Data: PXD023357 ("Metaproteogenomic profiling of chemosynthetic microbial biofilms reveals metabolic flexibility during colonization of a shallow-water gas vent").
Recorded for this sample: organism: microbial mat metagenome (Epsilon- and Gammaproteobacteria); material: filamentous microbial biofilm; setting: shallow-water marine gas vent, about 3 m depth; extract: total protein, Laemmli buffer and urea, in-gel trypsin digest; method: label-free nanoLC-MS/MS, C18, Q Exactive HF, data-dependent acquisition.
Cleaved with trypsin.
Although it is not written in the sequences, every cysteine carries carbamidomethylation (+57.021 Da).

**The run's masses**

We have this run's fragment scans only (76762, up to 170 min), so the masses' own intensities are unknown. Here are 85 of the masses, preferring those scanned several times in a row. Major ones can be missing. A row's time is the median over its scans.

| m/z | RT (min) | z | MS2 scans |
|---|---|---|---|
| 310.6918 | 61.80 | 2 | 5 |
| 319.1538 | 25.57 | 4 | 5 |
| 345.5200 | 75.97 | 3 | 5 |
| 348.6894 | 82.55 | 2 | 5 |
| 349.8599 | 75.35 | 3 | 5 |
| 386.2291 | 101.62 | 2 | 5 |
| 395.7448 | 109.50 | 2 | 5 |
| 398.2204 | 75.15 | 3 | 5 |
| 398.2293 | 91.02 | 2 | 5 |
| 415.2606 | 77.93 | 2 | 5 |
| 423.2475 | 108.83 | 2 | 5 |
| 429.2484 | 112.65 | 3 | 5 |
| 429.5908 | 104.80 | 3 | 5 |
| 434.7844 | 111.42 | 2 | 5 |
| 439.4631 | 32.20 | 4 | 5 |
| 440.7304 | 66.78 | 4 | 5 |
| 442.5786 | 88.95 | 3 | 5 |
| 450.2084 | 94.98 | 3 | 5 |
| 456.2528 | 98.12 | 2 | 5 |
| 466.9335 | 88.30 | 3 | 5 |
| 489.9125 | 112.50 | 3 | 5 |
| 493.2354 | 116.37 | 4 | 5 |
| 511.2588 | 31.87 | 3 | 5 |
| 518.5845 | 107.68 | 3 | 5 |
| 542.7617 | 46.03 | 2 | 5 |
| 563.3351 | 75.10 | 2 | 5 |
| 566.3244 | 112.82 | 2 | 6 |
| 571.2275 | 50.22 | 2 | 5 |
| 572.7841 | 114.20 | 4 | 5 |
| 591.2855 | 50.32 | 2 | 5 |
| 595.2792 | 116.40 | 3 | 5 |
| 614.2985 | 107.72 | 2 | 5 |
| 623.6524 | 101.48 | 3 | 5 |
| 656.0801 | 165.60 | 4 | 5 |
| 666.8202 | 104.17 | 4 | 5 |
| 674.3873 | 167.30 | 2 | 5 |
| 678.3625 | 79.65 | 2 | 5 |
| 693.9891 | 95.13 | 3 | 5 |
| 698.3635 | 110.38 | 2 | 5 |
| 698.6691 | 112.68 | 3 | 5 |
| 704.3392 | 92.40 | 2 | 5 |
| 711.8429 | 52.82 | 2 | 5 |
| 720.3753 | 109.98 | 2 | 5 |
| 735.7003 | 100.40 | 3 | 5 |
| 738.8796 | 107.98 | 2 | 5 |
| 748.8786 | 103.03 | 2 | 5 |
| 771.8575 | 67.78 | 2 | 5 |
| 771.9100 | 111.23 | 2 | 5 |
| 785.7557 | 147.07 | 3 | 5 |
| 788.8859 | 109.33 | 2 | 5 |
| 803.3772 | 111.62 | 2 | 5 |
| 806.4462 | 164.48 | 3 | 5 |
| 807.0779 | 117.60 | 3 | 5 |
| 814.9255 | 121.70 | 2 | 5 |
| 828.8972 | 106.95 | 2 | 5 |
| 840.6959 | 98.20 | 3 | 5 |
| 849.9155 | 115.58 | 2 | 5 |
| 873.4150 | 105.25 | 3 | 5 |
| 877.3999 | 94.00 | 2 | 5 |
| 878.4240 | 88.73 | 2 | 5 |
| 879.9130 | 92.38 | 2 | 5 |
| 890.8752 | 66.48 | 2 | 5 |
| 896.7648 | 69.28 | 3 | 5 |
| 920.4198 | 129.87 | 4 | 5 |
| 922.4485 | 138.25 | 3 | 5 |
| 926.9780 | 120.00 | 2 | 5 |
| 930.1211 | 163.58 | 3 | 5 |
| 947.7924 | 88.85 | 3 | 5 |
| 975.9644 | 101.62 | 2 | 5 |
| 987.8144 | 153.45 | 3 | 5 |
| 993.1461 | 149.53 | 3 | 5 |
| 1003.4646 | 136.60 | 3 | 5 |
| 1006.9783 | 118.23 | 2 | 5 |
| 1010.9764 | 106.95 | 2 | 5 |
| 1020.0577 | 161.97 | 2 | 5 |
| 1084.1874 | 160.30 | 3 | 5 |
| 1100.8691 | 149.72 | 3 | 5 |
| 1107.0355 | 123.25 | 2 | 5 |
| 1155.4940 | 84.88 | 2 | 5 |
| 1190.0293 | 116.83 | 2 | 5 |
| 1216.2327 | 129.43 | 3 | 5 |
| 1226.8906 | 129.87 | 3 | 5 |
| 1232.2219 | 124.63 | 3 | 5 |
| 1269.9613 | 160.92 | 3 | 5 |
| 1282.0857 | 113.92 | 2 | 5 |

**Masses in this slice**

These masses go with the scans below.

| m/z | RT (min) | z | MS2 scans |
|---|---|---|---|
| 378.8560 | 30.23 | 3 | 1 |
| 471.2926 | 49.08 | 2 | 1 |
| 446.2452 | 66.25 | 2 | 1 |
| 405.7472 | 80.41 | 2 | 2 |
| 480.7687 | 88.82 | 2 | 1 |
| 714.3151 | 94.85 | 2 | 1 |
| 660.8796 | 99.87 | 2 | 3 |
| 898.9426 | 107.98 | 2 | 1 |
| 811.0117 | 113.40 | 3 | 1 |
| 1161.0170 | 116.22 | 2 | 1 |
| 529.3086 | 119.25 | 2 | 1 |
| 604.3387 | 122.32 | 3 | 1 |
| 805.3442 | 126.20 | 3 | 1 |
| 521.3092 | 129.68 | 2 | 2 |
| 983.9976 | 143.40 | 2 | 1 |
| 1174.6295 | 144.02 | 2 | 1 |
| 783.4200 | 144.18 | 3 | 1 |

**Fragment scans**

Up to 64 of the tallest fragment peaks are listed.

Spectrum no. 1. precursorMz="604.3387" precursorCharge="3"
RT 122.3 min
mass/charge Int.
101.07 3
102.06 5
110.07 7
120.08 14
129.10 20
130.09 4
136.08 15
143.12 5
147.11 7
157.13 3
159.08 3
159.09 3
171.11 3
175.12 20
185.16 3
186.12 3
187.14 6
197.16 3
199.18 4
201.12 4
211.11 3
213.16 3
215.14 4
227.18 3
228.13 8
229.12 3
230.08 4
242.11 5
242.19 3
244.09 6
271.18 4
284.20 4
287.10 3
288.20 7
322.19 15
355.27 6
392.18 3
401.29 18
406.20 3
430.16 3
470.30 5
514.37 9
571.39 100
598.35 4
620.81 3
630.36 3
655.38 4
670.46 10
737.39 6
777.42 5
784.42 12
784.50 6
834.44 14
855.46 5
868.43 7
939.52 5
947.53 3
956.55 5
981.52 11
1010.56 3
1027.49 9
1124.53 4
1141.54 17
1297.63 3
Assigned peaks:
175.12	y1+ +R
288.20	y2+ +L
401.29	y3+ +L
514.37	y4+ +I
571.39	y5+ +G
670.46	y6+ +V
784.50	y7+ +N
956.55	y9+ +GD
242.19	b2+ +KL
355.27	b3+ +L
470.30	b4+ +D
598.35	b5+ +Q
655.38	b6+ +G
784.42	b7+ +E
855.46	b8+ +A
1027.49	b10+ +GD
1141.54	b11+ +N
620.81	b12++ +V
1297.63	b13+ +G
271.18	y2-NH3+
939.52	y9-NH3+
1010.56	y10-NH3+
1124.53	b11-NH3+
143.12	int. GI-CO
171.11	int. GI
199.18	int. LL-CO
201.12	int. LD-CO
227.18	int. LL
229.12	int. LD
230.08	int. DN
244.09	int. DQ
284.20	int. GIL
287.10	int. GDN
430.16	int. DQGE
101.07	immonium Q
102.06	immonium E
Suggested sequence: KLLDQGEAGDNVGILLR (fair, 80%); or KLLDQGEAGDNVGLLLR (speculative, 20%)
The I/L forms fit the peaks equally well.
Probably co-isolated: ASTLGFVDQLR/2 at m/z 603.83, with b2+ 159.08, y5+ 630.36, y6+ 777.42, y7+ 834.44, y8+ 947.53

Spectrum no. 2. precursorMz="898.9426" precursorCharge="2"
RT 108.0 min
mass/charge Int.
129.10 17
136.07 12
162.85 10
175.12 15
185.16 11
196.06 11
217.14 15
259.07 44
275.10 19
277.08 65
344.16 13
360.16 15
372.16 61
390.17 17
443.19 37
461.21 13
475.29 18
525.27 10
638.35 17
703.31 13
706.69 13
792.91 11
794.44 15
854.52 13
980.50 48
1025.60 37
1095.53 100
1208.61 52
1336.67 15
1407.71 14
Assigned peaks:
475.29	y4+
638.35	y5+ +Y
794.44	y7+ +GV
980.50	y9+ +GE
1095.53	y10+ +N[Deamidated]
1208.61	y11+ +I
1336.67	y12+ +Q
1407.71	y13+ +A
277.08	b2+ +EM[Oxidation]
390.17	b3+ +I
461.21	b4+ +A
129.10	y1-H2O+
259.07	b2-H2O+
372.16	b3-H2O+
443.19	b4-H2O+
136.07	immonium Y
Suggested sequence: EM[Oxidation]IAQIN[Deamidated]GEGVYSQLK (firm, 99%)

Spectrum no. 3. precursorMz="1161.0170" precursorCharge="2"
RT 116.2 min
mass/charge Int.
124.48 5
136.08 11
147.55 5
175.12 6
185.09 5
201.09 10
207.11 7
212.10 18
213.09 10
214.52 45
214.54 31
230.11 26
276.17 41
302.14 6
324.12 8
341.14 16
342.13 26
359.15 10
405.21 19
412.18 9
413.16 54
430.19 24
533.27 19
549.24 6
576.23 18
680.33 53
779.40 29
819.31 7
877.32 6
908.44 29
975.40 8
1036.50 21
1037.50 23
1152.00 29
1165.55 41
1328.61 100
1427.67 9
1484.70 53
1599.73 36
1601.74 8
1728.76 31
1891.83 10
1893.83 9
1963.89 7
Assigned peaks:
175.12	y1+ +R
276.17	y2+ +T
405.21	y3+ +E
533.27	y4+ +Q
680.33	y5+ +F
779.40	y6+ +V
908.44	y7+ +E
1036.50	y8+ +Q
1165.55	y9+ +E
1328.61	y10+ +Y
975.40	b9-H2O+
1152.00	prec-H2O++
201.09	int. EA
341.14	int. QET-H2O
359.15	int. QET
136.08	immonium Y
1037.50	y8+ 13C
Suggested sequence: QSEAYEDGIYEQEVFQETR (firm, 99%)

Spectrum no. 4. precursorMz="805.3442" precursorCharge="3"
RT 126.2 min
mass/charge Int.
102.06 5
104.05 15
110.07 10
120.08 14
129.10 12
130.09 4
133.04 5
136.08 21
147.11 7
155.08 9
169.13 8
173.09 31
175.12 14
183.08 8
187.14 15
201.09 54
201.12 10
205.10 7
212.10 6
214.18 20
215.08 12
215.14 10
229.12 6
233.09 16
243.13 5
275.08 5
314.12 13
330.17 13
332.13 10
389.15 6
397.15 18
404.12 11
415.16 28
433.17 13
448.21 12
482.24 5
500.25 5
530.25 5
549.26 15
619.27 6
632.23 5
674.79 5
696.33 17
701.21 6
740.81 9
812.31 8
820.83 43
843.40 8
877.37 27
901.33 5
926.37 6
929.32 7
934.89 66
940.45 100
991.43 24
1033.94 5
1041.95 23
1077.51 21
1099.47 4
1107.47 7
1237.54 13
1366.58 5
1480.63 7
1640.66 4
Assigned peaks:
175.12	y1+ +R
448.21	y4+ +GSE
549.26	y5+ +T
696.33	y6+ +F
843.40	y7+ +F
940.45	y8+ +P
1077.51	y9+ +H
1237.54	y10+ +C
619.27	y10++
1366.58	y11+ +E
1480.63	y12+ +N
740.81	y12++
1640.66	y13+ +C
820.83	y13++
877.37	y14++ +I
934.89	y15++ +D
991.43	y16++ +I
1041.95	y17++ +T
1107.47	y18++ +M
201.09	b2+ +AE
332.13	b3+ +M
433.17	b4+ +T
530.25	y9-H2O++
674.79	y11-H2O++
812.31	y13-NH3++
926.37	y15-NH3++
183.08	b2-H2O+
314.12	b3-H2O+
415.16	b4-H2O+
173.09	a2+
187.14	int. TI-CO
201.12	int. ID-CO
205.10	int. MT-CO
215.08	int. MT-H2O
215.14	int. TI
229.12	int. ID
233.09	int. MT
275.08	int. CN
330.17	int. TID
389.15	int. DIC
404.12	int. CNE
102.06	immonium E
104.05	immonium M
110.07	immonium H
120.08	immonium F
133.04	immonium C(cam)
Suggested sequence: AEMTIDICNECHPFFTGSER (firm, 99%)

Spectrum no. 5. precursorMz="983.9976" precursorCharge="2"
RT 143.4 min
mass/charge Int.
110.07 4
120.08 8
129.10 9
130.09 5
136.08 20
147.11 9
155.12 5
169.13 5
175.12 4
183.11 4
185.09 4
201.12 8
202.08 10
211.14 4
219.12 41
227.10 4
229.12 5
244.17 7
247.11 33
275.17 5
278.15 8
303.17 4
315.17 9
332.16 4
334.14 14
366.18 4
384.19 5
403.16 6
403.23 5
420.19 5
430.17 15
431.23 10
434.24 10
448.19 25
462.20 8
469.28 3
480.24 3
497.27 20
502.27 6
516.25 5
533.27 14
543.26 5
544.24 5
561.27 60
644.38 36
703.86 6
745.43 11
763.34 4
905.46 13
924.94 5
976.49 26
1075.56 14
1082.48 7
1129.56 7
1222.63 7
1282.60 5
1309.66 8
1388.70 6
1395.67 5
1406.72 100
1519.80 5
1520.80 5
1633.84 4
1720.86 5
Assigned peaks:
147.11	y1+ +K
278.15	y2+ +M
434.24	y4+ +GV
644.38	y6+ +PL
745.43	y7+ +T
905.46	y8+ +C
976.49	y9+ +A
1075.56	y10+ +V
1222.63	y11+ +F
1309.66	y12+ +S
1406.72	y13+ +P
703.86	y13++
1519.80	y14+ +L
1633.84	y15+ +N
1720.86	y16+ +S
247.11	b2+ +M[Oxidation]V
334.14	b3+ +S
448.19	b4+ +N
561.27	b5+ +L
129.10	y1-H2O+
130.09	y1-NH3+
1388.70	y13-H2O+
183.11	b2-CH4SO+
384.19	b4-CH4SO+
430.17	b4-H2O+
497.27	b5-CH4SO+
543.26	b5-H2O+
544.24	b5-NH3+
219.12	a2+
420.19	a4+
533.27	a5+
185.09	int. PS
202.08	int. SN
211.14	int. LP
315.17	int. SNL
332.16	int. PSF
431.23	int. PSFV
502.27	int. PSFVA
120.08	immonium F
1520.80	y14+ 13C
Suggested sequence: M[Oxidation]VSNLPSFVACTPLGVMK (firm, 99%)

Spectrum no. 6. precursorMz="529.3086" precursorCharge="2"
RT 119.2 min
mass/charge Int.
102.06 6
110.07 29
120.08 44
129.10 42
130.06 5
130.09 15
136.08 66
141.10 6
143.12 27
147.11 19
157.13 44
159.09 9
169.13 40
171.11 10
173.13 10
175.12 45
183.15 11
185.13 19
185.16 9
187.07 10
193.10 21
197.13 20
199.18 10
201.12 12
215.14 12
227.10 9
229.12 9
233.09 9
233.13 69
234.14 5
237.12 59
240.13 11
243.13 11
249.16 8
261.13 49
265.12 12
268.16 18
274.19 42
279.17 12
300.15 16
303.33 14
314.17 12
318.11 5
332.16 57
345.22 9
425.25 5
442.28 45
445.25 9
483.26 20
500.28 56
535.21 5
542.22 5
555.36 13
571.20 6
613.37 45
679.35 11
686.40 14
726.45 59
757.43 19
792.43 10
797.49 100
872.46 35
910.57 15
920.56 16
Assigned peaks:
175.12	y1+ +R
274.19	y2+ +V
613.37	y5+ +PLE
726.45	y6+ +L
797.49	y7+ +A
910.57	y8+ +L
261.13	b2+ +M[Oxidation]L
332.16	b3+ +A
445.25	b4+ +L
197.13	b2-CH4SO+
268.16	b3-CH4SO+
233.13	a2+
102.06	immonium E
Suggested sequence: M[Oxidation]LALPLEVR (good, 95%)

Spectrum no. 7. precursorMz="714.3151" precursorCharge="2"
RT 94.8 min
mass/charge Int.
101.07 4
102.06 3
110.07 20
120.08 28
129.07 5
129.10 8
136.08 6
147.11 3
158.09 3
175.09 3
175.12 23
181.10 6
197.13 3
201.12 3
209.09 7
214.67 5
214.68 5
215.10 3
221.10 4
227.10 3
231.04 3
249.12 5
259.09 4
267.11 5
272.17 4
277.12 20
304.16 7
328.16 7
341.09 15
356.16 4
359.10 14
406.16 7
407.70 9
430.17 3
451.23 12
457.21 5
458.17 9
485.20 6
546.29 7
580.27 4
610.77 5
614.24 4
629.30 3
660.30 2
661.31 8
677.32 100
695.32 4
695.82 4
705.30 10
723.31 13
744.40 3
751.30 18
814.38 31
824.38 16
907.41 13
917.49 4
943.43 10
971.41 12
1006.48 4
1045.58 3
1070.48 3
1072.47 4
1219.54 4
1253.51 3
Assigned peaks:
175.12	y1+ +R
304.16	y2+ +E
451.23	y3+ +F
580.27	y4+ +E
677.32	y5+ +P
814.38	y6+ +H
407.70	y6++
943.43	y7+ +E
1072.47	y8+ +E
1219.54	y9+ +F
209.09	b2+ +[Gln->pyro-Glu]-QP
356.16	b3+ +F
485.20	b4+ +E
614.24	b5+ +E
751.30	b6+ +H
1253.51	b10+
158.09	y1-NH3+
660.30	y5-NH3+
181.10	a2+
328.16	a3+
457.21	a4+
723.31	a6+
705.30	prec-H2O++
227.10	int. PE
249.12	int. FE-CO
259.09	int. EE
267.11	int. EH
277.12	int. FE
406.16	int. FEE
101.07	immonium Q
102.06	immonium E
110.07	immonium H
120.08	immonium F
Suggested sequence: [Gln->pyro-Glu]-QPFEEHPEFER (firm, 99%)

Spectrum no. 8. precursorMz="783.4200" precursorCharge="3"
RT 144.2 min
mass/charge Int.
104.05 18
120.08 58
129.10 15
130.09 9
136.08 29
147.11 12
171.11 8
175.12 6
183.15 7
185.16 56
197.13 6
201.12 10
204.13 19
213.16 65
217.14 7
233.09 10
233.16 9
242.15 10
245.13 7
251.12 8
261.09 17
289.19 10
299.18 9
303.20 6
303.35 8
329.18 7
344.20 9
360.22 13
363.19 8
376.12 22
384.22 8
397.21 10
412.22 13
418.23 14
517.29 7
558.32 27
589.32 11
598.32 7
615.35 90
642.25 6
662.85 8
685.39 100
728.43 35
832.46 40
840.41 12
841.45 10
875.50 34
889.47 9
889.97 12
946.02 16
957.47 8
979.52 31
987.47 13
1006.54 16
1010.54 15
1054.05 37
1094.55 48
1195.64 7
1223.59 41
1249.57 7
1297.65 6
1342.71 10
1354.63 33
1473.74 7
Assigned peaks:
147.11	y1+ +K
204.13	y2+ +G
303.20	y3+ +V
360.22	y4+ +G
558.32	y6+ +PT
615.35	y7+ +G
728.43	y8+ +L
875.50	y9+ +F
1006.54	y10+ +M
1297.65	y13+ +GSF
832.46	y16++ +RPI
889.47	y17++ +N
946.02	y18++ +L
1010.54	y19++ +E
1054.05	y20++ +S
242.15	b3+ +AGL
329.18	b4+ +S
841.45	b8+
1195.64	b12+
598.32	b12++
1342.71	b13+ +F
1473.74	b14+ +M
129.10	y1-H2O+
130.09	y1-NH3+
517.29	b10-H2O++
589.32	b12-H2O++
662.85	b13-H2O++
171.11	int. GL
201.12	int. LS
412.22	int. PTGVG
104.05	immonium M
120.08	immonium F
889.97	y17++ 13C
Suggested sequence: AGLSELNRPIGSFMFLGPTGVGK (firm, 99%)

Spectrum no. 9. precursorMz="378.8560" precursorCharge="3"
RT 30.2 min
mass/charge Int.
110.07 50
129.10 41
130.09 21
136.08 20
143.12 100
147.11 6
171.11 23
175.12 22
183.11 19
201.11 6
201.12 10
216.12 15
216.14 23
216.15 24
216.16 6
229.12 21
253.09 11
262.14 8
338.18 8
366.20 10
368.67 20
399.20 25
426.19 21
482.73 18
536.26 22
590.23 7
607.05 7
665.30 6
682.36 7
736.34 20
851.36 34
Assigned peaks:
147.11	y1+ +K
262.14	y2+ +D
399.20	y3+ +H
536.26	y4+ +H
665.30	y5+ +E
736.34	y6+ +A
368.67	y6++
851.36	y7+ +D
426.19	y7++
482.73	y8++ +L
171.11	b2+ +AV
129.10	y1-H2O+
130.09	y1-NH3+
143.12	a2+
201.12	int. LD-CO
229.12	int. LD
253.09	int. HD
110.07	immonium H
Suggested sequence: AVLDAEHHDK (firm, 99%)

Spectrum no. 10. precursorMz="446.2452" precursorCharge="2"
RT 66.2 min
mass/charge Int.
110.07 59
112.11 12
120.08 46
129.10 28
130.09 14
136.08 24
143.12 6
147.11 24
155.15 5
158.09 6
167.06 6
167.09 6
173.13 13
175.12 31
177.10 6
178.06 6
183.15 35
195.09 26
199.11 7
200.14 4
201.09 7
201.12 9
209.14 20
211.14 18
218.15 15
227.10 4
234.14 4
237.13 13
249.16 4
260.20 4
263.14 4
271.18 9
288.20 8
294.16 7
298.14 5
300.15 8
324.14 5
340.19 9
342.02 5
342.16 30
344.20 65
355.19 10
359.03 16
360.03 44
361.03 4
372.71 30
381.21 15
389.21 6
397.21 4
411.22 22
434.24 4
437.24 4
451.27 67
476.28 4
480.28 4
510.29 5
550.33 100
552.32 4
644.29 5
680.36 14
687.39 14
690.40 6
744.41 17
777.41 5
Assigned peaks:
175.12	y1+ +R
288.20	y2+ +L
451.27	y3+ +Y
550.33	y4+ +V
687.39	y5+ +H
344.20	y5++
744.41	y6+ +G
372.71	y6++
342.16	b3+ +FGH
158.09	y1-NH3+
271.18	y2-NH3+
434.24	y3-NH3+
324.14	b3-H2O+
177.10	a2+
437.24	prec-H2O++
167.09	int. GH-CO
195.09	int. GH
209.14	int. HV-CO
237.13	int. HV
263.14	int. VY
294.16	int. GHV
110.07	immonium H
120.08	immonium F
136.08	immonium Y
Suggested sequence: FGHVYLR (firm, 99%)

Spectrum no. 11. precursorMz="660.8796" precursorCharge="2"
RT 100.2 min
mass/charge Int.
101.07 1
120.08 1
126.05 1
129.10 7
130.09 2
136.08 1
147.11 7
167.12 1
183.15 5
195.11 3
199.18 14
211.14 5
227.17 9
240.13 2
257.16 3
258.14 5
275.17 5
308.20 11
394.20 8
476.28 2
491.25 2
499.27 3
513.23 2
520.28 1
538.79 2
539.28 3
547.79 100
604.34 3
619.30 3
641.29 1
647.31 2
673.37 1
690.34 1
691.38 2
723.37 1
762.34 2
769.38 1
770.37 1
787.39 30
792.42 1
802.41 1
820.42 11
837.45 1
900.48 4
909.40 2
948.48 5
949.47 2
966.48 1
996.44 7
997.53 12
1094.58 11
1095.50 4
Assigned peaks:
147.11	y1+ +K
275.17	y2+ +Q
491.25	y4+ +SE
619.30	y6+ +GA
690.34	y7+ +A
787.39	y8+ +P
394.20	y8++
900.48	y9+ +L
997.53	y10+ +P
499.27	y10++
1094.58	y11+ +P
547.79	y11++
227.17	b2+ +LL
129.10	y1-H2O+
130.09	y1-NH3+
257.16	y2-H2O+
258.14	y2-NH3+
769.38	y8-H2O+
770.37	y8-NH3+
538.79	y11-H2O++
539.28	y11-NH3++
199.18	a2+
167.12	int. PP-CO
183.15	int. LP-CO
195.11	int. PP
211.14	int. LP
308.20	int. LPP
476.28	int. PPLPA
513.23	int. PAGASE
101.07	immonium Q
Suggested sequence: LLPPLPAGASEQK (firm, 99%)

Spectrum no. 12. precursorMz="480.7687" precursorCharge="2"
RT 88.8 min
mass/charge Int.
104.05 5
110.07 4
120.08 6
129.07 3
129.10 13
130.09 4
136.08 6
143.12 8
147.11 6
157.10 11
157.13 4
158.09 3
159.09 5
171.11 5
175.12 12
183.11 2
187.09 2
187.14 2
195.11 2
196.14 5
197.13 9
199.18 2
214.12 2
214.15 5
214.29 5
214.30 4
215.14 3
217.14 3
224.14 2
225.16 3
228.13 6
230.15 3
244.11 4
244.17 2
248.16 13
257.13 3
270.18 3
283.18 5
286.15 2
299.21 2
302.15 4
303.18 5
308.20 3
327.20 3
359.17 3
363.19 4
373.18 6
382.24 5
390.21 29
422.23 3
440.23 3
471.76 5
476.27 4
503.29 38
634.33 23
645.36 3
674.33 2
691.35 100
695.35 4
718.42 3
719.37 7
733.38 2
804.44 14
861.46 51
Assigned peaks:
175.12	y1+ +R
303.18	y3+ +GA
390.21	y4+ +S
503.29	y5+ +I
634.33	y6+ +M
691.35	y7+ +G
804.44	y8+ +L
861.46	y9+ +G
157.10	b2+ +VG
270.18	b3+ +L
327.20	b4+ +G
158.09	y1-NH3+
286.15	y3-NH3+
373.18	y4-NH3+
674.33	y7-NH3+
422.23	y9-H2O++
440.23	b5-H2O+
129.10	a2+
299.21	a4+
471.76	prec-H2O++
129.07	int. GA
143.12	int. GL-CO
171.11	int. GL
228.13	int. GLG
302.15	int. LGM
359.17	int. GLGM
104.05	immonium M
Suggested sequence: VGLGMISGAR (firm, 99%)

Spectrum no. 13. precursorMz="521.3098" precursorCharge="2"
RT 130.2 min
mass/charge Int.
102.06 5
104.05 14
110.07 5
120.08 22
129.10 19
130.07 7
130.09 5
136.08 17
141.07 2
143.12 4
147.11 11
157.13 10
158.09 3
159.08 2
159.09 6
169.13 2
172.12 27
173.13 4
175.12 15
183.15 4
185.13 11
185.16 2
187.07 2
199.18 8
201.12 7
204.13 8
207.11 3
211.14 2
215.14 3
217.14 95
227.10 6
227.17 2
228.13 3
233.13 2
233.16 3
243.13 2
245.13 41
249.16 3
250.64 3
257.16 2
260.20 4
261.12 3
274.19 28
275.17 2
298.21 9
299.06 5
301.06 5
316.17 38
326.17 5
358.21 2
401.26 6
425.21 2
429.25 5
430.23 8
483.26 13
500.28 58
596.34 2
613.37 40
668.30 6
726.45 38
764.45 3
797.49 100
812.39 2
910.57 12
Against scan 6, the neutral mass is about 16.00 Da lighter. Recurring here: scan 6's y1+, y2+, y5+, y6+, y7+ and y8+. Moved by the same mass: that scan's b2+ to 245.13, b3+ to 316.17, b4+ to 429.25.
Assigned peaks:
175.12	y1+ +R
274.19	y2+ +V
613.37	y5+ +PLE
726.45	y6+ +L
797.49	y7+ +A
910.57	y8+ +L
245.13	b2+ +ML
316.17	b3+ +A
429.25	b4+ +L
158.09	y1-NH3+
257.16	y2-NH3+
596.34	y5-NH3+
217.14	a2+
401.26	a4+
157.13	int. LA-CO
183.15	int. LP-CO
185.13	int. LA
211.14	int. LP
215.14	int. LE-CO
243.13	int. LE
298.21	int. LAL
102.06	immonium E
104.05	immonium M
Suggested sequence: MLALPLEVR (tentative, 55%); or MLALLPEVR (tentative, 45%)
The peaks leave doubt about the order of one residue pair.

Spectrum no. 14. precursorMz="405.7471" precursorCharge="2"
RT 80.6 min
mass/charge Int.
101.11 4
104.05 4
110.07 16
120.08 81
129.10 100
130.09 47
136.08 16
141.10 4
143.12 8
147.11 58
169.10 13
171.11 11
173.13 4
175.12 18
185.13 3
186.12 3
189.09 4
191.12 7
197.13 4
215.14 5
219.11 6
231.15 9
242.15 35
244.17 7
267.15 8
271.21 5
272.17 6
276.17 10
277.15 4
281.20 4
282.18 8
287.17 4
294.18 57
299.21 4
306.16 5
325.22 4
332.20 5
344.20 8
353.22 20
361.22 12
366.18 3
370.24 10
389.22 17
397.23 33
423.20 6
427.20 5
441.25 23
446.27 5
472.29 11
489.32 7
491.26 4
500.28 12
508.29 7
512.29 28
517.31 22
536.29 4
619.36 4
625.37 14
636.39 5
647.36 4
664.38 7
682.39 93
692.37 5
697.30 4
Assigned peaks:
147.11	y1+ +K
294.18	y2+ +F
441.25	y3+ +F
512.29	y4+ +A
625.37	y5+ +I
682.39	y6+ +G
186.12	b2+ +KG
299.21	b3+ +I
370.24	b4+ +A
517.31	b5+ +F
664.38	b6+ +F
129.10	y1-H2O+
130.09	y1-NH3+
276.17	y2-H2O+
277.15	y2-NH3+
169.10	b2-NH3+
281.20	b3-H2O+
282.18	b3-NH3+
353.22	b4-NH3+
500.28	b5-NH3+
647.36	b6-NH3+
101.11	a1+
271.21	a3+
489.32	a5+
636.39	a6+
397.23	prec-NH3++
143.12	int. GI-CO
171.11	int. GI
185.13	int. IA
191.12	int. AF-CO
219.11	int. AF
242.15	int. GIA
332.20	int. IAF
366.18	int. AFF
389.22	int. GIAF
120.08	immonium F
Suggested sequence: KGIAFFK (firm, 99%)

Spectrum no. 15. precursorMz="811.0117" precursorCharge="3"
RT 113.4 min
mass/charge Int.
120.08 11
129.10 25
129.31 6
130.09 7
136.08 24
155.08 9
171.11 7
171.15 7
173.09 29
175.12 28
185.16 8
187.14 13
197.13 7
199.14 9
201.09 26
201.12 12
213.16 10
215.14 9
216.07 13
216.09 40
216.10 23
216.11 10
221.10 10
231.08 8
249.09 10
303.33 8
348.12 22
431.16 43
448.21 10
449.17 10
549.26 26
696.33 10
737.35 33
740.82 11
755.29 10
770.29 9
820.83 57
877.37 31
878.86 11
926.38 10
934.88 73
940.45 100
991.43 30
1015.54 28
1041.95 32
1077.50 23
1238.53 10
Assigned peaks:
175.12	y1+ +R
448.21	y4+ +GSE
549.26	y5+ +T
696.33	y6+ +F
940.45	y8+ +PF
1077.50	y9+ +H
740.82	y12++ +NEC
820.83	y13++ +C
877.37	y14++ +I
934.88	y15++ +D
991.43	y16++ +I
1041.95	y17++ +T
201.09	b2+ +AE
348.12	b3+ +M[Oxidation]
449.17	b4+ +T
216.10	y4-NH3++
926.38	y15-NH3++
431.16	b4-H2O+
173.09	a2+
187.14	int. TI-CO
197.13	int. TI-H2O
215.14	int. TI
221.10	int. M[Oxidation]T-CO
231.08	int. M[Oxidation]T-H2O
249.09	int. M[Oxidation]T
120.08	immonium F
Suggested sequence: AEM[Oxidation]TIDICNECHPFFTGSER with an M+1 precursor (firm, 98%)

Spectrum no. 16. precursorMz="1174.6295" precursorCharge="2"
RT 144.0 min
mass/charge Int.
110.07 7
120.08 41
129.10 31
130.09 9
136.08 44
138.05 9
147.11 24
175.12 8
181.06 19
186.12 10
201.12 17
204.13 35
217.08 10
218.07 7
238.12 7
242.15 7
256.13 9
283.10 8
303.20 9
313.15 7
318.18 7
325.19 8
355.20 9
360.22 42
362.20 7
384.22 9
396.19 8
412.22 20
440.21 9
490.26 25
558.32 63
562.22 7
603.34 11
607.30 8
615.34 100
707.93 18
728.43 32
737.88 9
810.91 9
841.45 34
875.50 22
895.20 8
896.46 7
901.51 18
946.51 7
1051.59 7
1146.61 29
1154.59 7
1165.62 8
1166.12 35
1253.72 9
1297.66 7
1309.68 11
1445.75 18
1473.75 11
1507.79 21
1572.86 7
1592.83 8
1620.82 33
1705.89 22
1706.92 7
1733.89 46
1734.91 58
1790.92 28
Same neutral mass as scan 8, at another charge and at about the same time. Shared peaks include scan 8's y2+, y3+, y4+, y6+, y7+, y8+, y9+ and y13+.
Assigned peaks:
147.11	y1+ +K
204.13	y2+ +G
303.20	y3+ +V
360.22	y4+ +G
558.32	y6+ +PT
615.34	y7+ +G
728.43	y8+ +L
875.50	y9+ +F
1297.66	y13+
1507.79	y15+ +PI
242.15	b3+ +AGL
841.45	b8+
1051.59	b10+ +PI
1473.75	b14+
1620.82	b15+ +F
810.91	b15++
1733.89	b16+ +L
1790.92	b17+ +G
129.10	y1-H2O+
130.09	y1-NH3+
186.12	y2-H2O+
440.21	b5-H2O+
1445.75	a14+
1592.83	a15+
1165.62	prec-H2O++
1166.12	prec-NH3++
201.12	int. LS
217.08	int. SE
238.12	int. GPT-H2O
256.13	int. GPT
313.15	int. GPTG
318.18	int. FLG
355.20	int. PIGS
412.22	int. PTGVG
120.08	immonium F
1734.91	b16+ 13C
Suggested sequence: AGLSELNRPIGSFMFLGPTGVGK (firm, 99%)

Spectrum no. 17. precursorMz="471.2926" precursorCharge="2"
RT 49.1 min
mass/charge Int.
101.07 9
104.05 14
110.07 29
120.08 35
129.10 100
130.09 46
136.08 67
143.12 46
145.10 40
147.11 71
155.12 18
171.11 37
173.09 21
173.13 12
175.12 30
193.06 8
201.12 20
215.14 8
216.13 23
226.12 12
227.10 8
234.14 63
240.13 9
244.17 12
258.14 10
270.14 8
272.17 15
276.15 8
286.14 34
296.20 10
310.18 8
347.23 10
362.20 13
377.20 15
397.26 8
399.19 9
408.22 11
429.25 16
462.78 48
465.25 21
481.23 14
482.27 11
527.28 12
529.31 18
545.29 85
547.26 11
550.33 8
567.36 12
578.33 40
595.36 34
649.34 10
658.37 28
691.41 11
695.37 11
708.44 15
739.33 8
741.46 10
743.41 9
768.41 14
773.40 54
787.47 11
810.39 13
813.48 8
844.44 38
Assigned peaks:
147.11	y1+ +K
234.14	y2+ +S
347.23	y3+ +I
787.47	y8+
155.12	b1+ +[Delta:H(2)C(2)]-K
482.27	b5+
595.36	b6+ +L
708.44	b7+ +I
129.10	y1-H2O+
130.09	y1-NH3+
216.13	y2-H2O+
408.22	b4-NH3+
465.25	b5-NH3+
578.33	b6-NH3+
691.41	b7-NH3+
567.36	a6+
462.78	prec-NH3++
Suggested sequence: [Delta:H(2)C(2)]-KGNVGLISK (fair, 80%)

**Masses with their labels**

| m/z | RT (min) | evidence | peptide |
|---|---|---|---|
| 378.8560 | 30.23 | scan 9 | AVLDAEHHDK |
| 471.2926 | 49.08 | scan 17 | [Delta:H(2)C(2)]-KGNVGLISK (uncertain) |
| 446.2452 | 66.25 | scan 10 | FGHVYLR |
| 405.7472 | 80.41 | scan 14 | KGIAFFK |
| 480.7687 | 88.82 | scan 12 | VGLGMISGAR |
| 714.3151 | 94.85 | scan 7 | [Gln->pyro-Glu]-QPFEEHPEFER |
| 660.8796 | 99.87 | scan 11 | LLPPLPAGASEQK |
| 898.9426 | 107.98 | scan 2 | EM[Oxidation]IAQIN[Deamidated]GEGVYSQLK |
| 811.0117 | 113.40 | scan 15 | AEM[Oxidation]TIDICNECHPFFTGSER with an M+1 precursor |
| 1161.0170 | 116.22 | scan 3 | QSEAYEDGIYEQEVFQETR |
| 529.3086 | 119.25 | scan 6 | M[Oxidation]LALPLEVR |
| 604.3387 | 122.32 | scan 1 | KLLDQGEAGDNVGILLR (I or L uncertain) |
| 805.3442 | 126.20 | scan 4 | AEMTIDICNECHPFFTGSER |
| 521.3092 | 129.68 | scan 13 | MLALPLEVR (uncertain) |
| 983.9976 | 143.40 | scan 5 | M[Oxidation]VSNLPSFVACTPLGVMK |
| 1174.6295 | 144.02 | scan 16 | AGLSELNRPIGSFMFLGPTGVGK |
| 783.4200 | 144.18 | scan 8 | AGLSELNRPIGSFMFLGPTGVGK |